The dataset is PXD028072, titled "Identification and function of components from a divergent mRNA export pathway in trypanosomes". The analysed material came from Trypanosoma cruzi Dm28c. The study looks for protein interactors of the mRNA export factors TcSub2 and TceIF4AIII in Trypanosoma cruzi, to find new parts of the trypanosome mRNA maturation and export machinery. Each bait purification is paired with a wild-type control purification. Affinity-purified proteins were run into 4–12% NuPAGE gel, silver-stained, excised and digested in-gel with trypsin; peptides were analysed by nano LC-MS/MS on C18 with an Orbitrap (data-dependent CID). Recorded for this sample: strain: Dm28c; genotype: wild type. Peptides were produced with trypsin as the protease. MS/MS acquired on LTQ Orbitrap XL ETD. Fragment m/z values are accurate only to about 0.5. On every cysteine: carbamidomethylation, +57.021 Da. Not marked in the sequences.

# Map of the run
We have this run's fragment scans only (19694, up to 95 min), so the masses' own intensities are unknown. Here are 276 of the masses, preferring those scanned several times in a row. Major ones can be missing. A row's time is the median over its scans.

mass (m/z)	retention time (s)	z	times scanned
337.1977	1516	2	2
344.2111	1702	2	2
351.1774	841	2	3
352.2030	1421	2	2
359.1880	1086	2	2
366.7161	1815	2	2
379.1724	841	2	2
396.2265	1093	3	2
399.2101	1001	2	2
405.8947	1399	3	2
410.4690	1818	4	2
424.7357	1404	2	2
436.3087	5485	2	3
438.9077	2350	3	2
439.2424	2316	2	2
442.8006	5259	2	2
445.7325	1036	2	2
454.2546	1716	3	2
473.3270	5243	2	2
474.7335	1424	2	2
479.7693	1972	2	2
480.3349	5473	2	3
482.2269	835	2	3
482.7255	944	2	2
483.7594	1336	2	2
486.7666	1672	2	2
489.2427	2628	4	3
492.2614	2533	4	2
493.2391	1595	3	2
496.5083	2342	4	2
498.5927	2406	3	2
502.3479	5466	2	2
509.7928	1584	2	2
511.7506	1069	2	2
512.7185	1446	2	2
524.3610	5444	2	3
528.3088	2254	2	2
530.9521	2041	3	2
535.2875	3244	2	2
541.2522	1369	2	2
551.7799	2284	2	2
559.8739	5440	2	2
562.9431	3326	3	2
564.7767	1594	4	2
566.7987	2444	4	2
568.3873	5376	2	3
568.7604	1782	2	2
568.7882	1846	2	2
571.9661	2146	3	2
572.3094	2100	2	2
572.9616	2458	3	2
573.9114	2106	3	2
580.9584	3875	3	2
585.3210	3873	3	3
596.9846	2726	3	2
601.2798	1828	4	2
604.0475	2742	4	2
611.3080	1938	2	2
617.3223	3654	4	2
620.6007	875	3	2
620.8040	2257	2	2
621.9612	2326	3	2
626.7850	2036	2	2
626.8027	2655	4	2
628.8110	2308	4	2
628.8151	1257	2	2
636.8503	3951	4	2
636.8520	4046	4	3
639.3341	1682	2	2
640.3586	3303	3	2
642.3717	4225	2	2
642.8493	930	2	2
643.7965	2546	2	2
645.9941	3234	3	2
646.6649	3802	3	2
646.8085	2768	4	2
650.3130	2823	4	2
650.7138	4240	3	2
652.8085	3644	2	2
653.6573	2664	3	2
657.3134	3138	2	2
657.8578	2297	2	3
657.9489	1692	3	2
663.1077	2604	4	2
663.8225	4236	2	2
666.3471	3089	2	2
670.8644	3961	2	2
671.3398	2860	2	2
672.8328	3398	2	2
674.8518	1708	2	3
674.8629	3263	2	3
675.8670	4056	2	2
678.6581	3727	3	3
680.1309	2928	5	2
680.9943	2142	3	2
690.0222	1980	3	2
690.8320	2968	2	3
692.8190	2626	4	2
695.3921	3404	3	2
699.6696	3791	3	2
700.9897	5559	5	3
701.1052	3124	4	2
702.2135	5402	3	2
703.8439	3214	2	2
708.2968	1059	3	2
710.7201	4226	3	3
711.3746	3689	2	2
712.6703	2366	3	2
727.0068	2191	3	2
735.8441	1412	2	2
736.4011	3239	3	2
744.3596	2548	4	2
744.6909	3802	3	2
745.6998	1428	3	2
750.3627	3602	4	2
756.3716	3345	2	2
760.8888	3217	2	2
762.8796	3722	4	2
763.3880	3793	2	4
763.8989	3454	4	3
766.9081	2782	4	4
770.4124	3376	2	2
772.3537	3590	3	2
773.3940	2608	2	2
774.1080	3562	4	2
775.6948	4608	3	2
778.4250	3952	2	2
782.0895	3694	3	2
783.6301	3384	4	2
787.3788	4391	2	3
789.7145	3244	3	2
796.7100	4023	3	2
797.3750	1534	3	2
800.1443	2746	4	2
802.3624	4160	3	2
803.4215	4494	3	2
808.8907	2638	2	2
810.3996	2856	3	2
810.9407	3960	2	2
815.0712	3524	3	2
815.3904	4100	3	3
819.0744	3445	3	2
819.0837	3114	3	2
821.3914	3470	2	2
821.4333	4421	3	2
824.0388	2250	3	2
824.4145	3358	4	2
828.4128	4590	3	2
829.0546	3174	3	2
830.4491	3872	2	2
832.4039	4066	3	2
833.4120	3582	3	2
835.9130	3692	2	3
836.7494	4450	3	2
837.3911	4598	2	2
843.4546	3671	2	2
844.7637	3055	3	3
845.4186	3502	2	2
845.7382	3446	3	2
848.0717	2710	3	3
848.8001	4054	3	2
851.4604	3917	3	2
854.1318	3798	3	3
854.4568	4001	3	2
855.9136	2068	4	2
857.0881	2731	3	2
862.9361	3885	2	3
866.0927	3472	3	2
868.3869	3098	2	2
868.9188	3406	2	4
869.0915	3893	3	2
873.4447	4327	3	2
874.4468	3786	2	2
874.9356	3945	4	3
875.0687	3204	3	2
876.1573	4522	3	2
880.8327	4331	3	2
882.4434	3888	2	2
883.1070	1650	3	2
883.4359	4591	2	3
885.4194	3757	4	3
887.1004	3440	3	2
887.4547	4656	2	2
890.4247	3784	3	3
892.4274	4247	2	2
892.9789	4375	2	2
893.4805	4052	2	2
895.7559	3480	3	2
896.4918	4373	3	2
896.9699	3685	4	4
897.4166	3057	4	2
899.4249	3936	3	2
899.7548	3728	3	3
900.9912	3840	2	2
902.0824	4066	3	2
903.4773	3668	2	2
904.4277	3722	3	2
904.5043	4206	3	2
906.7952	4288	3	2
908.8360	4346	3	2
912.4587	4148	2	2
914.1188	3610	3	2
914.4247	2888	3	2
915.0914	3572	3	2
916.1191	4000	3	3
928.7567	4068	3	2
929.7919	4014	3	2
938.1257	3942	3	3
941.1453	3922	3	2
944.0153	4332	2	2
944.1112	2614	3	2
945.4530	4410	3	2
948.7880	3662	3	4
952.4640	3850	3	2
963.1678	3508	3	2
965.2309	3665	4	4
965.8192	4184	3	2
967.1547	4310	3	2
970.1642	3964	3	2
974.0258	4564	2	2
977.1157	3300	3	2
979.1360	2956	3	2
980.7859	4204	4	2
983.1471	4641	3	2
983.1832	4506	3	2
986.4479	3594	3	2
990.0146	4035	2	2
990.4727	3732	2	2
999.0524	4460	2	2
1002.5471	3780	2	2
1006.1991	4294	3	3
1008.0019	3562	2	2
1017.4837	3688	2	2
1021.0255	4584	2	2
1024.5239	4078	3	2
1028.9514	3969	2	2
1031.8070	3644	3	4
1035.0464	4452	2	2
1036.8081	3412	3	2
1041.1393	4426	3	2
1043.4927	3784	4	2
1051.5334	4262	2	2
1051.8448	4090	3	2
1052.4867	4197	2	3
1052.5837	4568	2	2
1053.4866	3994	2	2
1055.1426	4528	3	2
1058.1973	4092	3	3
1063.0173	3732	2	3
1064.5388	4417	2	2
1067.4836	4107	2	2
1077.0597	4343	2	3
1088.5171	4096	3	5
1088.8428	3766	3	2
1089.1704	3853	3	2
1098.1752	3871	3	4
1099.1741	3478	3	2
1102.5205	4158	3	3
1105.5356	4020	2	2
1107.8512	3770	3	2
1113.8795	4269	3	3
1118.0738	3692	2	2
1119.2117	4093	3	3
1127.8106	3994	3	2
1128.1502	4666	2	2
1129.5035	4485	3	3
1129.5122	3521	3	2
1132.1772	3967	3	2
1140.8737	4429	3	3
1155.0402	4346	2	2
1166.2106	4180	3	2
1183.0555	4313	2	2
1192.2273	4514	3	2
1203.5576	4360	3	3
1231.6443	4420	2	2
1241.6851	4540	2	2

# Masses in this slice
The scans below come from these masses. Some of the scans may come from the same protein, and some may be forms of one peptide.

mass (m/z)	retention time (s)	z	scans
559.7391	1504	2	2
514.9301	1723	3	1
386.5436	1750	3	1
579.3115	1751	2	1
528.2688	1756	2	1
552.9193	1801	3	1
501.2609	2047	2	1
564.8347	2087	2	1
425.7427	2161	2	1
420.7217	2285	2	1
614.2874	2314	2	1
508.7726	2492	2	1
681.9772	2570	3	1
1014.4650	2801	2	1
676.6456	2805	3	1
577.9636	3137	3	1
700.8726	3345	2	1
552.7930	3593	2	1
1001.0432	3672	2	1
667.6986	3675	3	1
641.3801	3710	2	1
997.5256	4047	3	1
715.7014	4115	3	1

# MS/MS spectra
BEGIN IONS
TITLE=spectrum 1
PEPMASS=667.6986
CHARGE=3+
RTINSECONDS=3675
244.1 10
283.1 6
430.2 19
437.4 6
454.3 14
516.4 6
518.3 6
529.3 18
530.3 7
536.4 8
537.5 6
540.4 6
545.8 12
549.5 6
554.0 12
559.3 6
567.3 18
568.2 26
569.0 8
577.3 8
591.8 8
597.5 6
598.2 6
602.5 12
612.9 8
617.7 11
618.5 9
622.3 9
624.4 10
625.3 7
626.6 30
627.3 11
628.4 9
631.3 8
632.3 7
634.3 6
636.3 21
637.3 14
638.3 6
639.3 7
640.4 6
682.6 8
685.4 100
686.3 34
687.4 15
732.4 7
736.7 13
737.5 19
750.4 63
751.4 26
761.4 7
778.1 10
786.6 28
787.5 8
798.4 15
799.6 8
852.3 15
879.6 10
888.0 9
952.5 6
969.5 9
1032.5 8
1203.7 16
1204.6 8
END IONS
Assignments: y(2)+ (244.1); y(3)+ (430.2); y(4)+ (529.3); y(6)+ (685.4); y(7)+ (798.4); y(9)+ (969.5); y(10)++ (549.5); y(12)++ (626.6); b(7)+ (750.4); b(10)+ (1032.5); b(12)+ (1203.7); b(12)++ (602.5); b(16)++ (786.6); b(17)++ (879.6); y(9)-NH3+ (952.5); b(7)-H2O+ (732.4); b(11)-H2O++ (536.4); y(4)+ isotope (530.3); y(6)+ isotope (686.3); b(7)+ isotope (751.4); b(12)+ isotope (1204.6)
Candidates:
1. LPAPEELPGQGNIGVVWPK - 99%

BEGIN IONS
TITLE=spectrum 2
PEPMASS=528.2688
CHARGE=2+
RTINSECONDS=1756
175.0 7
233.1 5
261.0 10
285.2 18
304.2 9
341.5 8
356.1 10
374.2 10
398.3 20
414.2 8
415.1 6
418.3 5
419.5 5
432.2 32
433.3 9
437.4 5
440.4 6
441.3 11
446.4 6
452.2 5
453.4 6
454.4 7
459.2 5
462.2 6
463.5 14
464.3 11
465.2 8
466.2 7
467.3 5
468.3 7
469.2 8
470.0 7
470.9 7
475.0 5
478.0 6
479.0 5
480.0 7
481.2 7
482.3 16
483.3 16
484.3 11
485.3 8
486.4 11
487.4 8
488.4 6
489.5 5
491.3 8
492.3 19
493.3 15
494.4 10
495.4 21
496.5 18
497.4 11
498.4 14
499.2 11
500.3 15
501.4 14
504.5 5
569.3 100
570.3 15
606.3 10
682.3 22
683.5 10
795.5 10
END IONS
Assignments: y(1)+ (175.0); y(2)+ (304.2); y(3)+ (432.2); y(4)+ (569.3); y(4)++ (285.2); y(5)+ (682.3); y(6)+ (795.5); y(6)++ (398.3); b(2)+ (261.0); b(3)+ (374.2); y(3)-H2O+ (414.2); b(3)-H2O+ (356.1); b(4)-H2O+ (469.2); b(5)-H2O+ (606.3); a(2)+ (233.1); a(4)+ (459.2); y(3)+ isotope (433.3); y(4)+ isotope (570.3)
Candidates:
1. EMLIHQER - 99%

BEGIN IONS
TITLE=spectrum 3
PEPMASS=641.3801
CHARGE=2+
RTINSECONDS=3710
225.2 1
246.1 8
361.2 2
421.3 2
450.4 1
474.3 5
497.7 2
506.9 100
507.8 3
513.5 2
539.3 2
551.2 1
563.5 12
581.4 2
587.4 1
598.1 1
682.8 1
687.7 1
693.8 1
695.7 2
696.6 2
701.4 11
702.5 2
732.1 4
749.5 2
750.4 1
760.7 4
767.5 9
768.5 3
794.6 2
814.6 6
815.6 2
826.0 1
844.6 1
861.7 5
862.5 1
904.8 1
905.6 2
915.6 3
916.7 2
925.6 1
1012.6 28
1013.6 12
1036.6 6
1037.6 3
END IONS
Assignments: y(2)+ (246.1); y(3)+ (361.2); y(4)+ (474.3); y(5)+ (587.4); y(6)+ (701.4); y(7)+ (814.6); y(8)+ (915.6); y(9)+ (1012.6); y(9)++ (506.9); y(10)++ (563.5); b(6)+ (581.4); b(10)+ (1036.6); y(6)+ isotope (702.5); y(7)+ isotope (815.6); y(8)+ isotope (916.7); y(9)+ isotope (1013.6); b(10)+ isotope (1037.6)
Candidates:
1. VGIPTINILDAR - 99%

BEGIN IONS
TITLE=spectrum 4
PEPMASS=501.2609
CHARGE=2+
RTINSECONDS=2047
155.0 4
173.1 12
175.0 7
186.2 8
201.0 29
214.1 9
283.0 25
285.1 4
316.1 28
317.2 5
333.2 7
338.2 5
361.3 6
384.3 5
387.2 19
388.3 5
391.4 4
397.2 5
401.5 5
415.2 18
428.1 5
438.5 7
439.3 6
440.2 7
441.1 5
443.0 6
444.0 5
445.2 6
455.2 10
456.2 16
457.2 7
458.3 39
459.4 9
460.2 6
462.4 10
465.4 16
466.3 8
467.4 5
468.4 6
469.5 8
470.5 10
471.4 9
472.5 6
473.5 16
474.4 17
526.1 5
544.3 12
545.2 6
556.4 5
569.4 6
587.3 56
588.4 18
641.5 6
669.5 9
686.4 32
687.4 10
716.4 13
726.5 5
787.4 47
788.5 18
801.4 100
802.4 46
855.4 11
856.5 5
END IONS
Assignments: y(3)+ (361.3); y(4)+ (458.3); y(5)+ (587.3); y(6)+ (686.4); y(7)+ (801.4); b(2)+ (201.0); b(3)+ (316.1); b(4)+ (415.2); b(5)+ (544.3); b(8)+ (855.4); y(4)-H2O+ (440.2); y(5)-H2O+ (569.4); b(4)-H2O+ (397.2); a(2)+ (173.1); a(4)+ (387.2); y(4)+ isotope (459.4); b(5)+ isotope (545.2); y(5)+ isotope (588.4); y(6)+ isotope (687.4); y(7)+ isotope (802.4); b(8)+ isotope (856.5)
Candidates:
1. AEDVEPTLK - 99%

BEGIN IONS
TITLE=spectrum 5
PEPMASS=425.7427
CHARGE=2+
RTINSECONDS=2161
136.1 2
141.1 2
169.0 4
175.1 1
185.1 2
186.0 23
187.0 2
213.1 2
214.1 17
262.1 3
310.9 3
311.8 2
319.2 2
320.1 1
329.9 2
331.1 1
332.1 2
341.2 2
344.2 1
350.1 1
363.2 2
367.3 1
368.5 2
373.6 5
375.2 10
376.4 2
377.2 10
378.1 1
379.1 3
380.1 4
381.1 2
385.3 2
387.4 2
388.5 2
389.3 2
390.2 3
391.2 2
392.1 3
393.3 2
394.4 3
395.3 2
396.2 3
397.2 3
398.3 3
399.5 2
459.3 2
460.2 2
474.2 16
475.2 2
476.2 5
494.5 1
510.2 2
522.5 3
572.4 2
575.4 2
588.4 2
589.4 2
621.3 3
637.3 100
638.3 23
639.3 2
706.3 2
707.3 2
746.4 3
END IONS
Assignments: y(2)+ (262.1); y(3)+ (375.2); y(4)+ (474.2); y(5)+ (637.3); y(5)++ (319.2); b(2)+ (214.1); b(3)+ (377.2); b(4)+ (476.2); b(5)+ (589.4); a(2)+ (186.0); y(3)+ isotope (376.4); b(3)+ isotope (378.1); y(4)+ isotope (475.2); y(5)+ isotope (638.3)
Candidates:
1. NVYVISR - 99%

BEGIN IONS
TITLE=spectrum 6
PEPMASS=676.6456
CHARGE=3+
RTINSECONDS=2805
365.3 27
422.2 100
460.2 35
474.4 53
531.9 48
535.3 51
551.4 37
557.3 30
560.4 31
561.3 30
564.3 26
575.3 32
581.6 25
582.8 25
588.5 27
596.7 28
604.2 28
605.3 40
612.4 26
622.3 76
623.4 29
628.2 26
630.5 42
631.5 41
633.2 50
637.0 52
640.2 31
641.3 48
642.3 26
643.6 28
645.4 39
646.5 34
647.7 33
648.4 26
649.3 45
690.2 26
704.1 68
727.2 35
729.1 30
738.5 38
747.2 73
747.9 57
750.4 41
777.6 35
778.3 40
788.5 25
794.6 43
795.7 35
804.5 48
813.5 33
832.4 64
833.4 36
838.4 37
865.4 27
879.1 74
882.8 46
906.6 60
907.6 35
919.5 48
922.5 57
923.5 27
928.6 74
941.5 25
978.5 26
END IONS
Assignments: y(3)+ (365.3); y(4)+ (422.2); y(5)+ (535.3); y(6)+ (622.3); y(7)+ (750.4); y(8)+ (865.4); y(9)+ (922.5); y(14)++ (727.2); y(15)++ (778.3); y(16)++ (813.5); y(17)++ (879.1); y(18)++ (928.6); b(6)+ (575.3); b(15)++ (747.2); b(17)++ (832.4); b(19)++ (941.5); b(14)++ or b(7)+ (704.1); y(6)+ isotope (623.4); y(9)+ isotope (923.5)
Candidates:
1. TAVMATEGSEEGDQSLGFAK - 99%

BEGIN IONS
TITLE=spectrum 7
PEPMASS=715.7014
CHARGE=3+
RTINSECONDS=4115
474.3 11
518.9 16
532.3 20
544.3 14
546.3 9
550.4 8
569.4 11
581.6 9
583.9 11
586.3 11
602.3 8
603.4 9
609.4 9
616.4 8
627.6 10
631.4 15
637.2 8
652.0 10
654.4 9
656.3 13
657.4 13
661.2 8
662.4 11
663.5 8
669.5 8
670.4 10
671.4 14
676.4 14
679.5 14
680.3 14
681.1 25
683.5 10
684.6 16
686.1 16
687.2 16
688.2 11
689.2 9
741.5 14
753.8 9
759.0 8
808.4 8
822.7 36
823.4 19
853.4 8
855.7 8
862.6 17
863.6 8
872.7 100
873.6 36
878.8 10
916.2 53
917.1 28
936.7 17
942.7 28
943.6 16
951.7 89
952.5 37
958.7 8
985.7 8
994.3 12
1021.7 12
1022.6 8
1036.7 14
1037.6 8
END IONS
Assignments: none made
Candidates: no reliable match

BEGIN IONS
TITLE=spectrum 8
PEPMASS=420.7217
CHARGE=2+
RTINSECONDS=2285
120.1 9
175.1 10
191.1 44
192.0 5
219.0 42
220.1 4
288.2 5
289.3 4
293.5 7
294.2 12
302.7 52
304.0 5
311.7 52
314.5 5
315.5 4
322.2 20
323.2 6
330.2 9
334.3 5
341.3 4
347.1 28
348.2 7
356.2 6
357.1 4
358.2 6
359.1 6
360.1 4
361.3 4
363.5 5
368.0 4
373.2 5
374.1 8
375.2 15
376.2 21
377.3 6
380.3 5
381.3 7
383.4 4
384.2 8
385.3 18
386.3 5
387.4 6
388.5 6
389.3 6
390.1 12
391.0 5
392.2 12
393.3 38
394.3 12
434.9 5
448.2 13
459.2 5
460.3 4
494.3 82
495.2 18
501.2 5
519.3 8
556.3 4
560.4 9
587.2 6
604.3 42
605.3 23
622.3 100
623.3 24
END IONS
Assignments: y(1)+ (175.1); y(2)+ (322.2); y(3)+ (393.3); y(4)+ (494.3); y(5)+ (622.3); y(5)++ (311.7); y(6)++ (385.3); b(2)+ (219.0); b(3)+ (347.1); b(4)+ (448.2); b(5)+ (519.3); y(3)-H2O+ (375.2); b(3)-NH3+ (330.2); b(5)-H2O+ (501.2); a(2)+ (191.1); y(3)-NH3+ or y(6)-H2O++ (376.2); imm(F) (120.1); y(3)+ isotope (394.3); y(4)+ isotope (495.2); y(5)+ isotope (623.3)
Candidates:
1. AFQTAFR - 99%

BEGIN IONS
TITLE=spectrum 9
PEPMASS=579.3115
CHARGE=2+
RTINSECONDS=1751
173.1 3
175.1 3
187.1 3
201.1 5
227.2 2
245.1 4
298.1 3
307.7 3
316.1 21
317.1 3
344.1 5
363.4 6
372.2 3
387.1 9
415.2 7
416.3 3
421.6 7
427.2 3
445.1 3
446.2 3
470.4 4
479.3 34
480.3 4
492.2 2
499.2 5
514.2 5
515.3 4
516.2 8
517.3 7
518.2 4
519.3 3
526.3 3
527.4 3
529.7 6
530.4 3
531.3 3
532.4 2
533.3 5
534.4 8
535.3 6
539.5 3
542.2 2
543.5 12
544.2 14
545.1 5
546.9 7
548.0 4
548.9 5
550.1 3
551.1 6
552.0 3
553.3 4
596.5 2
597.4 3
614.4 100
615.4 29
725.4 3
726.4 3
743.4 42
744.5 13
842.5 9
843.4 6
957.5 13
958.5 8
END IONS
Compared with scan 4, this peptide measures about 156.10 Da heavier. Shared peaks include scan 4's b(2)+, b(3)+, b(4)+ and b(5)+. Shifted by that mass: scan 4's y(3)+ to 517.3 (y(4)+ here), y(4)+ to 614.4 (y(5)+ here), y(5)+ to 743.4 (y(6)+ here), y(6)+ to 842.5 (y(7)+ here), y(7)+ to 957.5 (y(8)+ here).
Assignments: y(1)+ (175.1); y(3)+ (416.3); y(4)+ (517.3); y(5)+ (614.4); y(6)+ (743.4); y(7)+ (842.5); y(8)+ (957.5); y(8)++ (479.3); b(2)+ (201.1); b(3)+ (316.1); b(4)+ (415.2); b(5)+ (544.2); y(5)-H2O+ (596.5); y(5)-NH3+ (597.4); y(6)-H2O+ (725.4); b(3)-H2O+ (298.1); a(2)+ (173.1); a(4)+ (387.1); a(5)+ (516.2); b(5)+ isotope (545.1); y(5)+ isotope (615.4); y(6)+ isotope (744.5); y(7)+ isotope (843.4); y(8)+ isotope (958.5)
Candidates:
1. AEDVEPTLKR - 99%

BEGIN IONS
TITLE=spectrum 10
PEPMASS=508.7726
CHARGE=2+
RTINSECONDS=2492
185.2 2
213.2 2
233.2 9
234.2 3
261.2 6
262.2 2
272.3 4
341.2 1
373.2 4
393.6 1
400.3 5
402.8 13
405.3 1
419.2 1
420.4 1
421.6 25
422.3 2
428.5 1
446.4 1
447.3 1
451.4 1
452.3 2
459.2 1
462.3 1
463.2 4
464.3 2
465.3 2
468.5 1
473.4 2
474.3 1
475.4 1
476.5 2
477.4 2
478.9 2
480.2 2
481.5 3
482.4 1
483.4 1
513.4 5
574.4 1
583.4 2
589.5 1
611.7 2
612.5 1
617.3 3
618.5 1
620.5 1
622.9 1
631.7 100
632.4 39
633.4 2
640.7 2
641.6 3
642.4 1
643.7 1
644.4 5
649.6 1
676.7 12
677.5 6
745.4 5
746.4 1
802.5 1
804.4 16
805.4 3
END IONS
Assignments: y(2)+ (272.3); y(3)+ (400.3); y(4)+ (513.4); y(5)+ (644.4); y(6)+ (804.4); y(6)++ (402.8); b(2)+ (213.2); b(3)+ (373.2); b(5)+ (617.3); b(6)+ (745.4); b(5)+ isotope (618.5); b(6)+ isotope (746.4); y(6)+ isotope (805.4)
Candidates:
1. IVCMLQPR - 90%

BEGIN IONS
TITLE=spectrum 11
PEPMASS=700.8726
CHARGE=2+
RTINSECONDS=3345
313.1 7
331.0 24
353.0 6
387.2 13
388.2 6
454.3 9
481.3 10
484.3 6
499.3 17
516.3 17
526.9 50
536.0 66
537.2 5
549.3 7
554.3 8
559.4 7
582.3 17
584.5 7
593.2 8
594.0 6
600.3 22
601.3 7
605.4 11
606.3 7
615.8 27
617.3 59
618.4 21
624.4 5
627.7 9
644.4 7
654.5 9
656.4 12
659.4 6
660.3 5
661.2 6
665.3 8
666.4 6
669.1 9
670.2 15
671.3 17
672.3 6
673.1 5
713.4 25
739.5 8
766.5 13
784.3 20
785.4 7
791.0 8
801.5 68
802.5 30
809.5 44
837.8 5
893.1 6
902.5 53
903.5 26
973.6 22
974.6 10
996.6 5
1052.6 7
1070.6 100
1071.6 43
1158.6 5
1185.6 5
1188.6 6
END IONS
Assignments: y(3)+ (387.2); y(4)+ (516.3); y(5)+ (617.3); y(7)+ (801.5); y(8)+ (902.5); y(9)+ (973.6); y(10)+ (1070.6); y(10)++ (536.0); y(11)+ (1185.6); y(11)++ (593.2); y(13)++ (665.3); b(4)+ (331.0); b(7)+ (600.3); b(8)+ (713.4); b(9)+ (784.3); y(6)-NH3+ (671.3); y(10)-H2O+ (1052.6); y(10)-H2O++ (526.9); y(13)-H2O++ (656.4); b(4)-H2O+ (313.1); b(6)-H2O+ (481.3); b(11)-H2O+ (996.6); b(6)+ or y(4)-NH3+ (499.3); b(7)+ isotope (601.3); y(5)+ isotope (618.4); y(6)-NH3+ isotope (672.3); b(9)+ isotope (785.4); y(7)+ isotope (802.5); y(8)+ isotope (903.5); y(9)+ isotope (974.6); y(10)+ isotope (1071.6)
Candidates:
1. AGSDPATLATELVR - 99%

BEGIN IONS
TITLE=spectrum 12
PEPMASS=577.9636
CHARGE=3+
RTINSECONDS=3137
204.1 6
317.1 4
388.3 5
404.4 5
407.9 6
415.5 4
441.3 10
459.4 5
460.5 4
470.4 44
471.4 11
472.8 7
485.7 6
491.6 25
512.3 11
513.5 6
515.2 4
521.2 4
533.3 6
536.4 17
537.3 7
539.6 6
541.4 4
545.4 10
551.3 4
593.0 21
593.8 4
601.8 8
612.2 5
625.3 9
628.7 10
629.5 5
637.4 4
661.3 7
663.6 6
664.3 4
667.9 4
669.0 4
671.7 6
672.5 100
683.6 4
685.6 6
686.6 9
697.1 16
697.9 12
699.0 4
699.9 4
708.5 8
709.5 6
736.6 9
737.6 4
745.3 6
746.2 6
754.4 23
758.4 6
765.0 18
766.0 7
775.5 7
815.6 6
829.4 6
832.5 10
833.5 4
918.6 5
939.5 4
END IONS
Assignments: y(2)+ (204.1); y(3)+ (317.1); y(7)+ (661.3); y(8)+ (775.5); y(9)+ (832.5); y(12)++ (545.4); y(13)++ (601.8); y(16)++ (745.3); b(8)+ (829.4); b(14)++ (672.5); b(16)++ (765.0); y(13)-H2O++ (593.0); y(16)-H2O++ (736.6); b(5)-H2O+ (512.3); b(6)-H2O+ (625.3); b(10)-H2O++ (470.4); y(5)-H2O+ or b(4)-H2O+ (441.3); b(11)++ or y(12)-H2O++ (536.4); y(9)+ isotope (833.5)
Candidates:
1. EITDALDAAGNTTAAIGK - 99%

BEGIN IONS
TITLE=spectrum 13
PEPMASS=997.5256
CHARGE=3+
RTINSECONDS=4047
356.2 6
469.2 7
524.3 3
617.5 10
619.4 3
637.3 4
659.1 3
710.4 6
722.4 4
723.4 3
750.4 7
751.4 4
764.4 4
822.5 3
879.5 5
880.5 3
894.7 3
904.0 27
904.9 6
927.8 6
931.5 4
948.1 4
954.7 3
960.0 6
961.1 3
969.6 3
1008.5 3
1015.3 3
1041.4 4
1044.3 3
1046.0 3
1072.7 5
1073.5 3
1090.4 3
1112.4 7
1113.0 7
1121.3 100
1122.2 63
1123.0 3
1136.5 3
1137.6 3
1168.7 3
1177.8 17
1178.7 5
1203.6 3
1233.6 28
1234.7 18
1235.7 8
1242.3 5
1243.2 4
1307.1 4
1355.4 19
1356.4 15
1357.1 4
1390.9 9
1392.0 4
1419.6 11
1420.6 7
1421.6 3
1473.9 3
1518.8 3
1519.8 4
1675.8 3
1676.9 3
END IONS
Against scan 1, the neutral mass is about 989.48 Da heavier. Shared peaks include that scan's b(7)+ and b(12)+. Shifted by that mass, divided by the ion's charge: scan 1's y(2)+ to 1233.6 (y(10)+ here), y(3)+ to 1419.6 (y(11)+ here), y(4)+ to 1518.8 (y(12)+ here), y(12)++ to 1121.3 (y(20)++ here).
Assignments: y(6)+ (764.4); y(8)+ (1008.5); y(9)+ (1136.5); y(10)+ (1233.6); y(11)+ (1419.6); y(11)++ (710.4); y(12)+ (1518.8); y(15)++ (894.7); y(20)++ (1121.3); y(21)++ (1177.8); y(22)++ (1242.3); y(24)++ (1355.4); y(24)+++ (904.0); y(25)++ (1390.9); b(6)+ (637.3); b(7)+ (750.4); b(12)+ (1203.6); y(5)+ or y(10)++ (617.5); b(7)+ isotope (751.4); y(9)+ isotope (1137.6); y(10)+ isotope (1234.7); y(11)+ isotope (1420.6); y(12)+ isotope (1519.8)
Candidates:
1. LPAPEELPGQGNIGVVWPKEDFLELSR - 99%

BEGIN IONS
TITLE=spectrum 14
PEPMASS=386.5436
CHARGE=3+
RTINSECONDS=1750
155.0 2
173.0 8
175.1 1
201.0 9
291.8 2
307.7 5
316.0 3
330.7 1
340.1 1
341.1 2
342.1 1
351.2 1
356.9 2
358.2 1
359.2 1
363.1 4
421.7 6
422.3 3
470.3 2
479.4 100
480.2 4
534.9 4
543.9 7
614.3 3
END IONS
The same neutral mass as scan 9, at another charge and at about the same time. The peaks in common include scan 9's b(2)+, b(3)+, y(5)+ and y(8)++.
Assignments: y(5)+ (614.3); y(5)++ (307.7); y(7)++ (421.7); y(8)++ (479.4); y(9)++ (543.9); b(2)+ (201.0); b(3)+ (316.0); y(9)-H2O++ (534.9); a(2)+ (173.0)
Candidates:
1. AEDVEPTLKR - 90%

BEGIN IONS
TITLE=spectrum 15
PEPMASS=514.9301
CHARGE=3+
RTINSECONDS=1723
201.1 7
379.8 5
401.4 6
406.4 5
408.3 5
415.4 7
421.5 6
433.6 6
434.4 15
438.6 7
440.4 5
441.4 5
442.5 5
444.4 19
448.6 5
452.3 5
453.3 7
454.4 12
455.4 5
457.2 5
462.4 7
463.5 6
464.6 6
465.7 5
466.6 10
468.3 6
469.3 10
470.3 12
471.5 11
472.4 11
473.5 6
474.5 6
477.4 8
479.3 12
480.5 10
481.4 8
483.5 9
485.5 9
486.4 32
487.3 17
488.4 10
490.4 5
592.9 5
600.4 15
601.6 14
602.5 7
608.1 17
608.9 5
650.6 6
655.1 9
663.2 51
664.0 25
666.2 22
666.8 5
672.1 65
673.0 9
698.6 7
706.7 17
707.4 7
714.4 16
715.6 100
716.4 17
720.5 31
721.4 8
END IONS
Assignments: y(4)+ (486.4); y(5)+ (600.4); y(6)+ (714.4); y(9)++ (479.3); y(11)++ (608.1); y(12)++ (672.1); y(13)++ (715.6); y(13)+++ (477.4); b(2)+ (201.1); b(8)++ (415.4); b(9)++ (472.4); y(4)-H2O+ (468.3); y(4)-NH3+ (469.3)
Candidates:
1. LSQKEGDANNPLEK - 99%

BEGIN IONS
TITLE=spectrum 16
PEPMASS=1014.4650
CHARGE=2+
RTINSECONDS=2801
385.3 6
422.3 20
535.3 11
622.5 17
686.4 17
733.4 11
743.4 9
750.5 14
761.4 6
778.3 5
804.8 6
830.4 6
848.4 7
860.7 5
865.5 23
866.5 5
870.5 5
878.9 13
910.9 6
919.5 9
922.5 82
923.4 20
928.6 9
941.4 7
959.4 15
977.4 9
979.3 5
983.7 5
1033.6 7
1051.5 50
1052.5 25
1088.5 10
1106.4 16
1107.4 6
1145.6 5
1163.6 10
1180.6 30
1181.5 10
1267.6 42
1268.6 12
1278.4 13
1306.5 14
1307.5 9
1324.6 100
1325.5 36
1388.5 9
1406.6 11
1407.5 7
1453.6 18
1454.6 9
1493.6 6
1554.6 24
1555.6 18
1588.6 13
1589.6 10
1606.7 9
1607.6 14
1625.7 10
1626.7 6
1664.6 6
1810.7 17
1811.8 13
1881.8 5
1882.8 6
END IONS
Same neutral mass as scan 6, at another charge and at about the same time. Recurring here: that scan's y(4)+, y(5)+, y(6)+, y(7)+, y(8)+, y(9)+, y(17)++ and y(18)++.
Assignments: y(4)+ (422.3); y(5)+ (535.3); y(6)+ (622.5); y(7)+ (750.5); y(8)+ (865.5); y(9)+ (922.5); y(10)+ (1051.5); y(11)+ (1180.6); y(12)+ (1267.6); y(13)+ (1324.6); y(14)+ (1453.6); y(15)+ (1554.6); y(16)+ (1625.7); y(17)++ (878.9); y(18)++ (928.6); b(8)+ (761.4); b(10)+ (977.4); b(11)+ (1106.4); b(12)+ (1163.6); b(13)+ (1278.4); b(14)+ (1406.6); b(15)+ (1493.6); b(16)+ (1606.7); b(18)+ (1810.7); b(19)+ (1881.8); y(10)-H2O+ (1033.6); y(13)-H2O+ (1306.5); y(16)-H2O+ (1607.6); y(18)-H2O++ (919.5); b(4)-H2O+ (385.3); b(7)-H2O+ (686.4); b(8)-H2O+ (743.4); b(9)-H2O+ (830.4); b(10)-H2O+ (959.4); b(11)-H2O+ (1088.5); b(12)-H2O+ (1145.6); b(14)-H2O+ (1388.5); b(16)-H2O+ (1588.6); a(8)+ or y(7)-NH3+ (733.4); y(8)+ isotope (866.5); y(9)+ isotope (923.4); y(10)+ isotope (1052.5); b(11)+ isotope (1107.4); y(11)+ isotope (1181.5); y(12)+ isotope (1268.6); y(13)-H2O+ isotope (1307.5); y(13)+ isotope (1325.5); b(14)+ isotope (1407.5); y(14)+ isotope (1454.6); y(15)+ isotope (1555.6); y(16)+ isotope (1626.7); b(18)+ isotope (1811.8); b(19)+ isotope (1882.8)
Candidates:
1. TAVMATEGSEEGDQSLGFAK - 99%

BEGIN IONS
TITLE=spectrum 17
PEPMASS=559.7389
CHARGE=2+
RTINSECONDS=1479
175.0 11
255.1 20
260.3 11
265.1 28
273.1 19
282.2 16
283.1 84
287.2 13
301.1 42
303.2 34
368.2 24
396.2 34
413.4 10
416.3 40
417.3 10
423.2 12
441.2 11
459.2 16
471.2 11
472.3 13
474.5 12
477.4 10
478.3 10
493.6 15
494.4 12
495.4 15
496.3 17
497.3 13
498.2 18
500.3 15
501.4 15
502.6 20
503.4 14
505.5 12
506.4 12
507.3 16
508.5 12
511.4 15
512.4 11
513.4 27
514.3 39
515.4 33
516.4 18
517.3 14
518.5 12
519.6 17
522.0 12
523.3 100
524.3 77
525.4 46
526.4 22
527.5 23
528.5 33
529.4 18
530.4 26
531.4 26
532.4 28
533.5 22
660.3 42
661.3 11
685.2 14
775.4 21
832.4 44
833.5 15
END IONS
Assignments: y(1)+ (175.0); y(2)+ (303.2); y(3)+ (416.3); y(5)+ (660.3); y(6)+ (775.4); y(7)+ (832.4); y(8)++ (474.5); b(4)+ (287.2); b(6)+ (459.2); y(3)+ isotope (417.3); y(5)+ isotope (661.3); y(7)+ isotope (833.5)
Candidates:
1. GGGDGDDEIQR - 99%

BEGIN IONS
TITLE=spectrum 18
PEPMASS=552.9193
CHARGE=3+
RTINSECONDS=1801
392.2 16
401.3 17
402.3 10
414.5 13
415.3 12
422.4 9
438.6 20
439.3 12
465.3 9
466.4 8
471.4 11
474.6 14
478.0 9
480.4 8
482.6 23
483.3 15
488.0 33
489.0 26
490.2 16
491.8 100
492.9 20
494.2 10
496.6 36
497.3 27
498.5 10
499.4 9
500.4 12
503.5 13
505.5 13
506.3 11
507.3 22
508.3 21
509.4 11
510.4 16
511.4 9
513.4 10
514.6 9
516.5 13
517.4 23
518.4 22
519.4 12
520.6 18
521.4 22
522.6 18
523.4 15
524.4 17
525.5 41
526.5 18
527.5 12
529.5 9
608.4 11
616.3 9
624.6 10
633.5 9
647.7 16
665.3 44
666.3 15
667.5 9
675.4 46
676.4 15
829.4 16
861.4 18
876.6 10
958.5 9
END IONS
Assignments: y(3)+ (392.2); y(4)+ (521.4); y(5)+ (608.4); y(6)+ (665.3); y(9)++ (491.8); b(6)+ (675.4); b(8)+ (829.4); b(9)++ (496.6); b(10)++ (525.5); b(12)++ (633.5); b(9)-H2O++ (488.0); y(6)+ isotope (666.3); b(6)+ isotope (676.4)
Candidates:
1. KFSPSQPGYGSEGCR - 99%

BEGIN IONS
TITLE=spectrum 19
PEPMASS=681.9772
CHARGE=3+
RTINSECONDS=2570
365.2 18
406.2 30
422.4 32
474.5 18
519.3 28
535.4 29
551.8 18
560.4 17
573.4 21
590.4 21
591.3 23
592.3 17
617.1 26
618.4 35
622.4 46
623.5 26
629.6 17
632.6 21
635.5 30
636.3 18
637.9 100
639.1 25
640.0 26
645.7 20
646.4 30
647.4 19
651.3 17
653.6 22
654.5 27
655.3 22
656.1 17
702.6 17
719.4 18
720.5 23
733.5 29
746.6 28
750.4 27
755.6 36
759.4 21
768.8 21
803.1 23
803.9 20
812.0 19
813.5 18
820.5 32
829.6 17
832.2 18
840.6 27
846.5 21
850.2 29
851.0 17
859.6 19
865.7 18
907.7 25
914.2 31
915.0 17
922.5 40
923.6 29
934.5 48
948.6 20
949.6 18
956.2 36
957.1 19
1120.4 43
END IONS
Relative to scan 16, this peptide measures about 15.99 Da heavier. Shared peaks include that scan's y(4)+, y(5)+, y(6)+, y(7)+ and y(9)+.
Assignments: y(3)+ (365.2); y(4)+ (422.4); y(5)+ (535.4); y(6)+ (622.4); y(7)+ (750.4); y(9)+ (922.5); y(16)++ (813.5); b(6)+ (591.3); b(7)+ (720.5); b(12)++ (590.4); b(15)++ (755.6); b(16)++ (812.0); b(17)++ (840.6); b(18)++ (914.2); y(7)-NH3+ (733.5); b(8)-H2O+ (759.4); y(9)+ isotope (923.6)
Candidates:
1. TAVM[+15.9949]ATEGSEEGDQSLGFAK - 99%

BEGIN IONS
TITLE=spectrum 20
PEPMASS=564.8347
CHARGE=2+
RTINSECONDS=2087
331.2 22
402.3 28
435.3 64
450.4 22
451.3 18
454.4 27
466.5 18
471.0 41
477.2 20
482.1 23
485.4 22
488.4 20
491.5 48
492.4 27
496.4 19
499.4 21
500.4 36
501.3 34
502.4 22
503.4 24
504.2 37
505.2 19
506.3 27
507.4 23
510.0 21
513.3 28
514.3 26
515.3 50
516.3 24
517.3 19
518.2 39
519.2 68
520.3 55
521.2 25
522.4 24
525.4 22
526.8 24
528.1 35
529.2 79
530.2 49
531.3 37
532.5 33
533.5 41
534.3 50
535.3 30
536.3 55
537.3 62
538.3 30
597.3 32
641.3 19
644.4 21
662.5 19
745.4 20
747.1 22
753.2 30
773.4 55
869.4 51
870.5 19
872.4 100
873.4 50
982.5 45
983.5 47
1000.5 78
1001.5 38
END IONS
Assignments: y(3)+ (331.2); y(4)+ (402.3); y(5)+ (515.3); y(6)+ (644.4); y(7)+ (773.4); y(8)+ (872.4); y(9)+ (1000.5); b(8)+ (869.4); b(9)+ (982.5); b(8)+ isotope (870.5); y(8)+ isotope (873.4); y(9)+ isotope (1001.5)
Candidates:
1. KQVEELAALK - 99%

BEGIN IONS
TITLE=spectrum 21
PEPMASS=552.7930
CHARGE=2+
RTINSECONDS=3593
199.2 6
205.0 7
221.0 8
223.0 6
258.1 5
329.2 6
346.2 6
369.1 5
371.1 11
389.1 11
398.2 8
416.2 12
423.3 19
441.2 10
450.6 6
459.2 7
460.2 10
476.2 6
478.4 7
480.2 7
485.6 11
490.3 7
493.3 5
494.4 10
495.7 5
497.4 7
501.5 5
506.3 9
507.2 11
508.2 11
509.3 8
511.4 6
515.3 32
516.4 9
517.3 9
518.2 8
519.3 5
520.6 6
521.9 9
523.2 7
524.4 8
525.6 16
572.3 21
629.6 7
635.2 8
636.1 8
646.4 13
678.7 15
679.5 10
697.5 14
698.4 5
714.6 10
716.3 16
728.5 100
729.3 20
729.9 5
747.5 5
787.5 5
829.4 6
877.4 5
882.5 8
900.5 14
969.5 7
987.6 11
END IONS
Assignments: y(2)+ (205.0); y(4)+ (389.1); y(5)+ (476.2); y(7)+ (646.4); y(8)+ (747.5); b(4)+ (459.2); b(5)+ (572.3); b(7)+ (716.3); b(8)+ (829.4); b(9)+ (900.5); b(10)+ (987.6); y(6)-H2O+ (515.3); b(4)-H2O+ (441.2); b(9)-H2O+ (882.5); b(10)-H2O+ (969.5); y(6)-H2O+ isotope (516.4)
Candidates:
1. EVETIGSLASV - 99%

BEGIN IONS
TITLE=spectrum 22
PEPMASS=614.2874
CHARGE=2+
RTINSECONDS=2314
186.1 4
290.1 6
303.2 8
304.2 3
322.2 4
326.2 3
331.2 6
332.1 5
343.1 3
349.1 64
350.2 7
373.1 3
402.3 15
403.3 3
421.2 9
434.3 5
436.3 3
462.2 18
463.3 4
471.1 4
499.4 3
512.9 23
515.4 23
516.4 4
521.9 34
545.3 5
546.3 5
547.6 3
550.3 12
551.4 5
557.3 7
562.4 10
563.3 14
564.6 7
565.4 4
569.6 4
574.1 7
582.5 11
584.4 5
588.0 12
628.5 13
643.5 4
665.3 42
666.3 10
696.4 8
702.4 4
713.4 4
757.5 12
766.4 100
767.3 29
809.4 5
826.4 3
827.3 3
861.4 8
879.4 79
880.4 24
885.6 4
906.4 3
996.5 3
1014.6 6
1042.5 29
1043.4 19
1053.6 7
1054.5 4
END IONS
Assignments: y(2)+ (322.2); y(3)+ (421.2); y(4)+ (550.3); y(5)+ (665.3); y(6)+ (766.4); y(7)+ (879.4); y(8)+ (1042.5); y(8)++ (521.9); y(9)++ (557.3); b(2)+ (186.1); b(3)+ (349.1); b(4)+ (462.2); b(5)+ (563.3); b(8)+ (906.4); b(9)+ (1053.6); y(7)-H2O+ (861.4); y(8)-H2O++ (512.9); b(3)-H2O+ (331.2); b(5)-H2O+ (545.3); b(5)-NH3+ (546.3); a(4)+ (434.3); b(3)+ isotope (350.2); b(4)+ isotope (463.3); y(4)+ isotope (551.4); y(5)+ isotope (666.3); y(6)+ isotope (767.3); y(7)+ isotope (880.4); y(8)+ isotope (1043.4); b(9)+ isotope (1054.5)
Candidates:
1. NAYLTDEVM[+15.9949]R - 99%

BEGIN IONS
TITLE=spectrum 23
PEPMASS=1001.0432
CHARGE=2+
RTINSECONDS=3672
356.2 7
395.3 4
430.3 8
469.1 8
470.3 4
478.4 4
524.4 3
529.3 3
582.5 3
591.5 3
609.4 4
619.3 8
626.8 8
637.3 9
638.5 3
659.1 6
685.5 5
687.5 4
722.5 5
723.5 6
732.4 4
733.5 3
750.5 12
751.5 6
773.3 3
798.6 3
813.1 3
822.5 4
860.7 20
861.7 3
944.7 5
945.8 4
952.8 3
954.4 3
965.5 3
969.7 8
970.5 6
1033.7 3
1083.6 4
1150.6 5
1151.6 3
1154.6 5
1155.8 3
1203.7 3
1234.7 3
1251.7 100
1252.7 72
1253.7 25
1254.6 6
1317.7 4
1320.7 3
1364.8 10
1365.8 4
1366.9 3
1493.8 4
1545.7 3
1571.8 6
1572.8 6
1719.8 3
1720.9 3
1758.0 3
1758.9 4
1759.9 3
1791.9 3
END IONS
The same neutral mass as scan 1, in a different charge state and at about the same time. Recurring here: scan 1's b(7)+, b(12)+, y(3)+, y(4)+, y(6)+, y(7)+ and y(9)+.
Assignments: y(3)+ (430.3); y(4)+ (529.3); y(6)+ (685.5); y(7)+ (798.6); y(9)+ (969.7); y(11)+ (1154.6); y(12)+ (1251.7); y(13)+ (1364.8); y(14)+ (1493.8); y(16)++ (860.7); y(18)++ (944.7); b(6)+ (637.3); b(7)+ (750.5); b(12)+ (1203.7); b(16)+ (1571.8); b(17)+ (1758.0); y(12)-NH3+ (1234.7); b(6)-H2O+ (619.3); b(7)-H2O+ (732.4); a(6)+ (609.4); a(7)+ (722.5); b(6)+ isotope (638.5); b(7)+ isotope (751.5); y(9)+ isotope (970.5); y(12)+ isotope (1252.7); y(13)+ isotope (1365.8); b(16)+ isotope (1572.8); b(17)+ isotope (1758.9)
Candidates:
1. LPAPEELPGQGNIGVVWPK - 99%

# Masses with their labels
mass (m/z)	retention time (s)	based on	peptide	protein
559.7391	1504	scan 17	GGGDGDDEIQR	Proteasome regulatory ATPase subunit 1 (V5B5X1)
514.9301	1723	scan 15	LSQKEGDANNPLEK	H(+)-exporting diphosphatase (V5BFF6)
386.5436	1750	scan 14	AEDVEPTLKR	H(+)-exporting diphosphatase (V5BFF6)
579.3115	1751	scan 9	AEDVEPTLKR	H(+)-exporting diphosphatase (V5BFF6)
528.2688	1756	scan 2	EMLIHQER	Uncharacterized protein (V5BMN4)
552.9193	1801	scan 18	KFSPSQPGYGSEGCR	Uncharacterized protein (V5BMN4)
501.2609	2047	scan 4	AEDVEPTLK	H(+)-exporting diphosphatase (V5BFF6)
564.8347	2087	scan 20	KQVEELAALK	Uncharacterized protein (V5BMN4)
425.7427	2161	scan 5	NVYVISR	H(+)-exporting diphosphatase (V5BFF6)
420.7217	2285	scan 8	AFQTAFR	H(+)-exporting diphosphatase (V5BFF6)
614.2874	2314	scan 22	NAYLTDEVM[+15.9949]R	H(+)-exporting diphosphatase (V5BFF6)
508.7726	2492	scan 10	IVCMLQPR	Uncharacterized protein (V5BMN4)
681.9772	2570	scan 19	TAVM[+15.9949]ATEGSEEGDQSLGFAK	H(+)-exporting diphosphatase (V5BFF6)
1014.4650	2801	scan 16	TAVMATEGSEEGDQSLGFAK	H(+)-exporting diphosphatase (V5BFF6)
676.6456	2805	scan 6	TAVMATEGSEEGDQSLGFAK	H(+)-exporting diphosphatase (V5BFF6)
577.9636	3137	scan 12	EITDALDAAGNTTAAIGK	H(+)-exporting diphosphatase (V5BFF6)
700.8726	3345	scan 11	AGSDPATLATELVR	Uncharacterized protein (V5BMN4)
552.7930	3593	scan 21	EVETIGSLASV	Uncharacterized protein (V5BMN4)
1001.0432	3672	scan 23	LPAPEELPGQGNIGVVWPK	Uncharacterized protein (V5BMN4)
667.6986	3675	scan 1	LPAPEELPGQGNIGVVWPK	Uncharacterized protein (V5BMN4)
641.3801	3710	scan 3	VGIPTINILDAR	H(+)-exporting diphosphatase (V5BFF6)
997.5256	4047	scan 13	LPAPEELPGQGNIGVVWPKEDFLELSR	Uncharacterized protein (V5BMN4)
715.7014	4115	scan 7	no label	-

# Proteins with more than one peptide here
- Scans 1, 2, 10, 11, 13, 18, 20, 21 and 23: 8 peptides of Uncharacterized protein (TCDM_03880, V5BMN4). These scans cover residues 10-24, 93-100, 136-145, 165-172, 283-323 and 362-372 of its 372 residues.
- Scans 3, 4, 5, 6, 8, 9, 12, 14, 15, 16, 19 and 22: 9 peptides of H(+)-exporting diphosphatase (TCDM_04844, V5BFF6). These scans cover residues 44-57, 112-128, 213-239, 407-416, 573-590 and 612-623 of its 814 residues.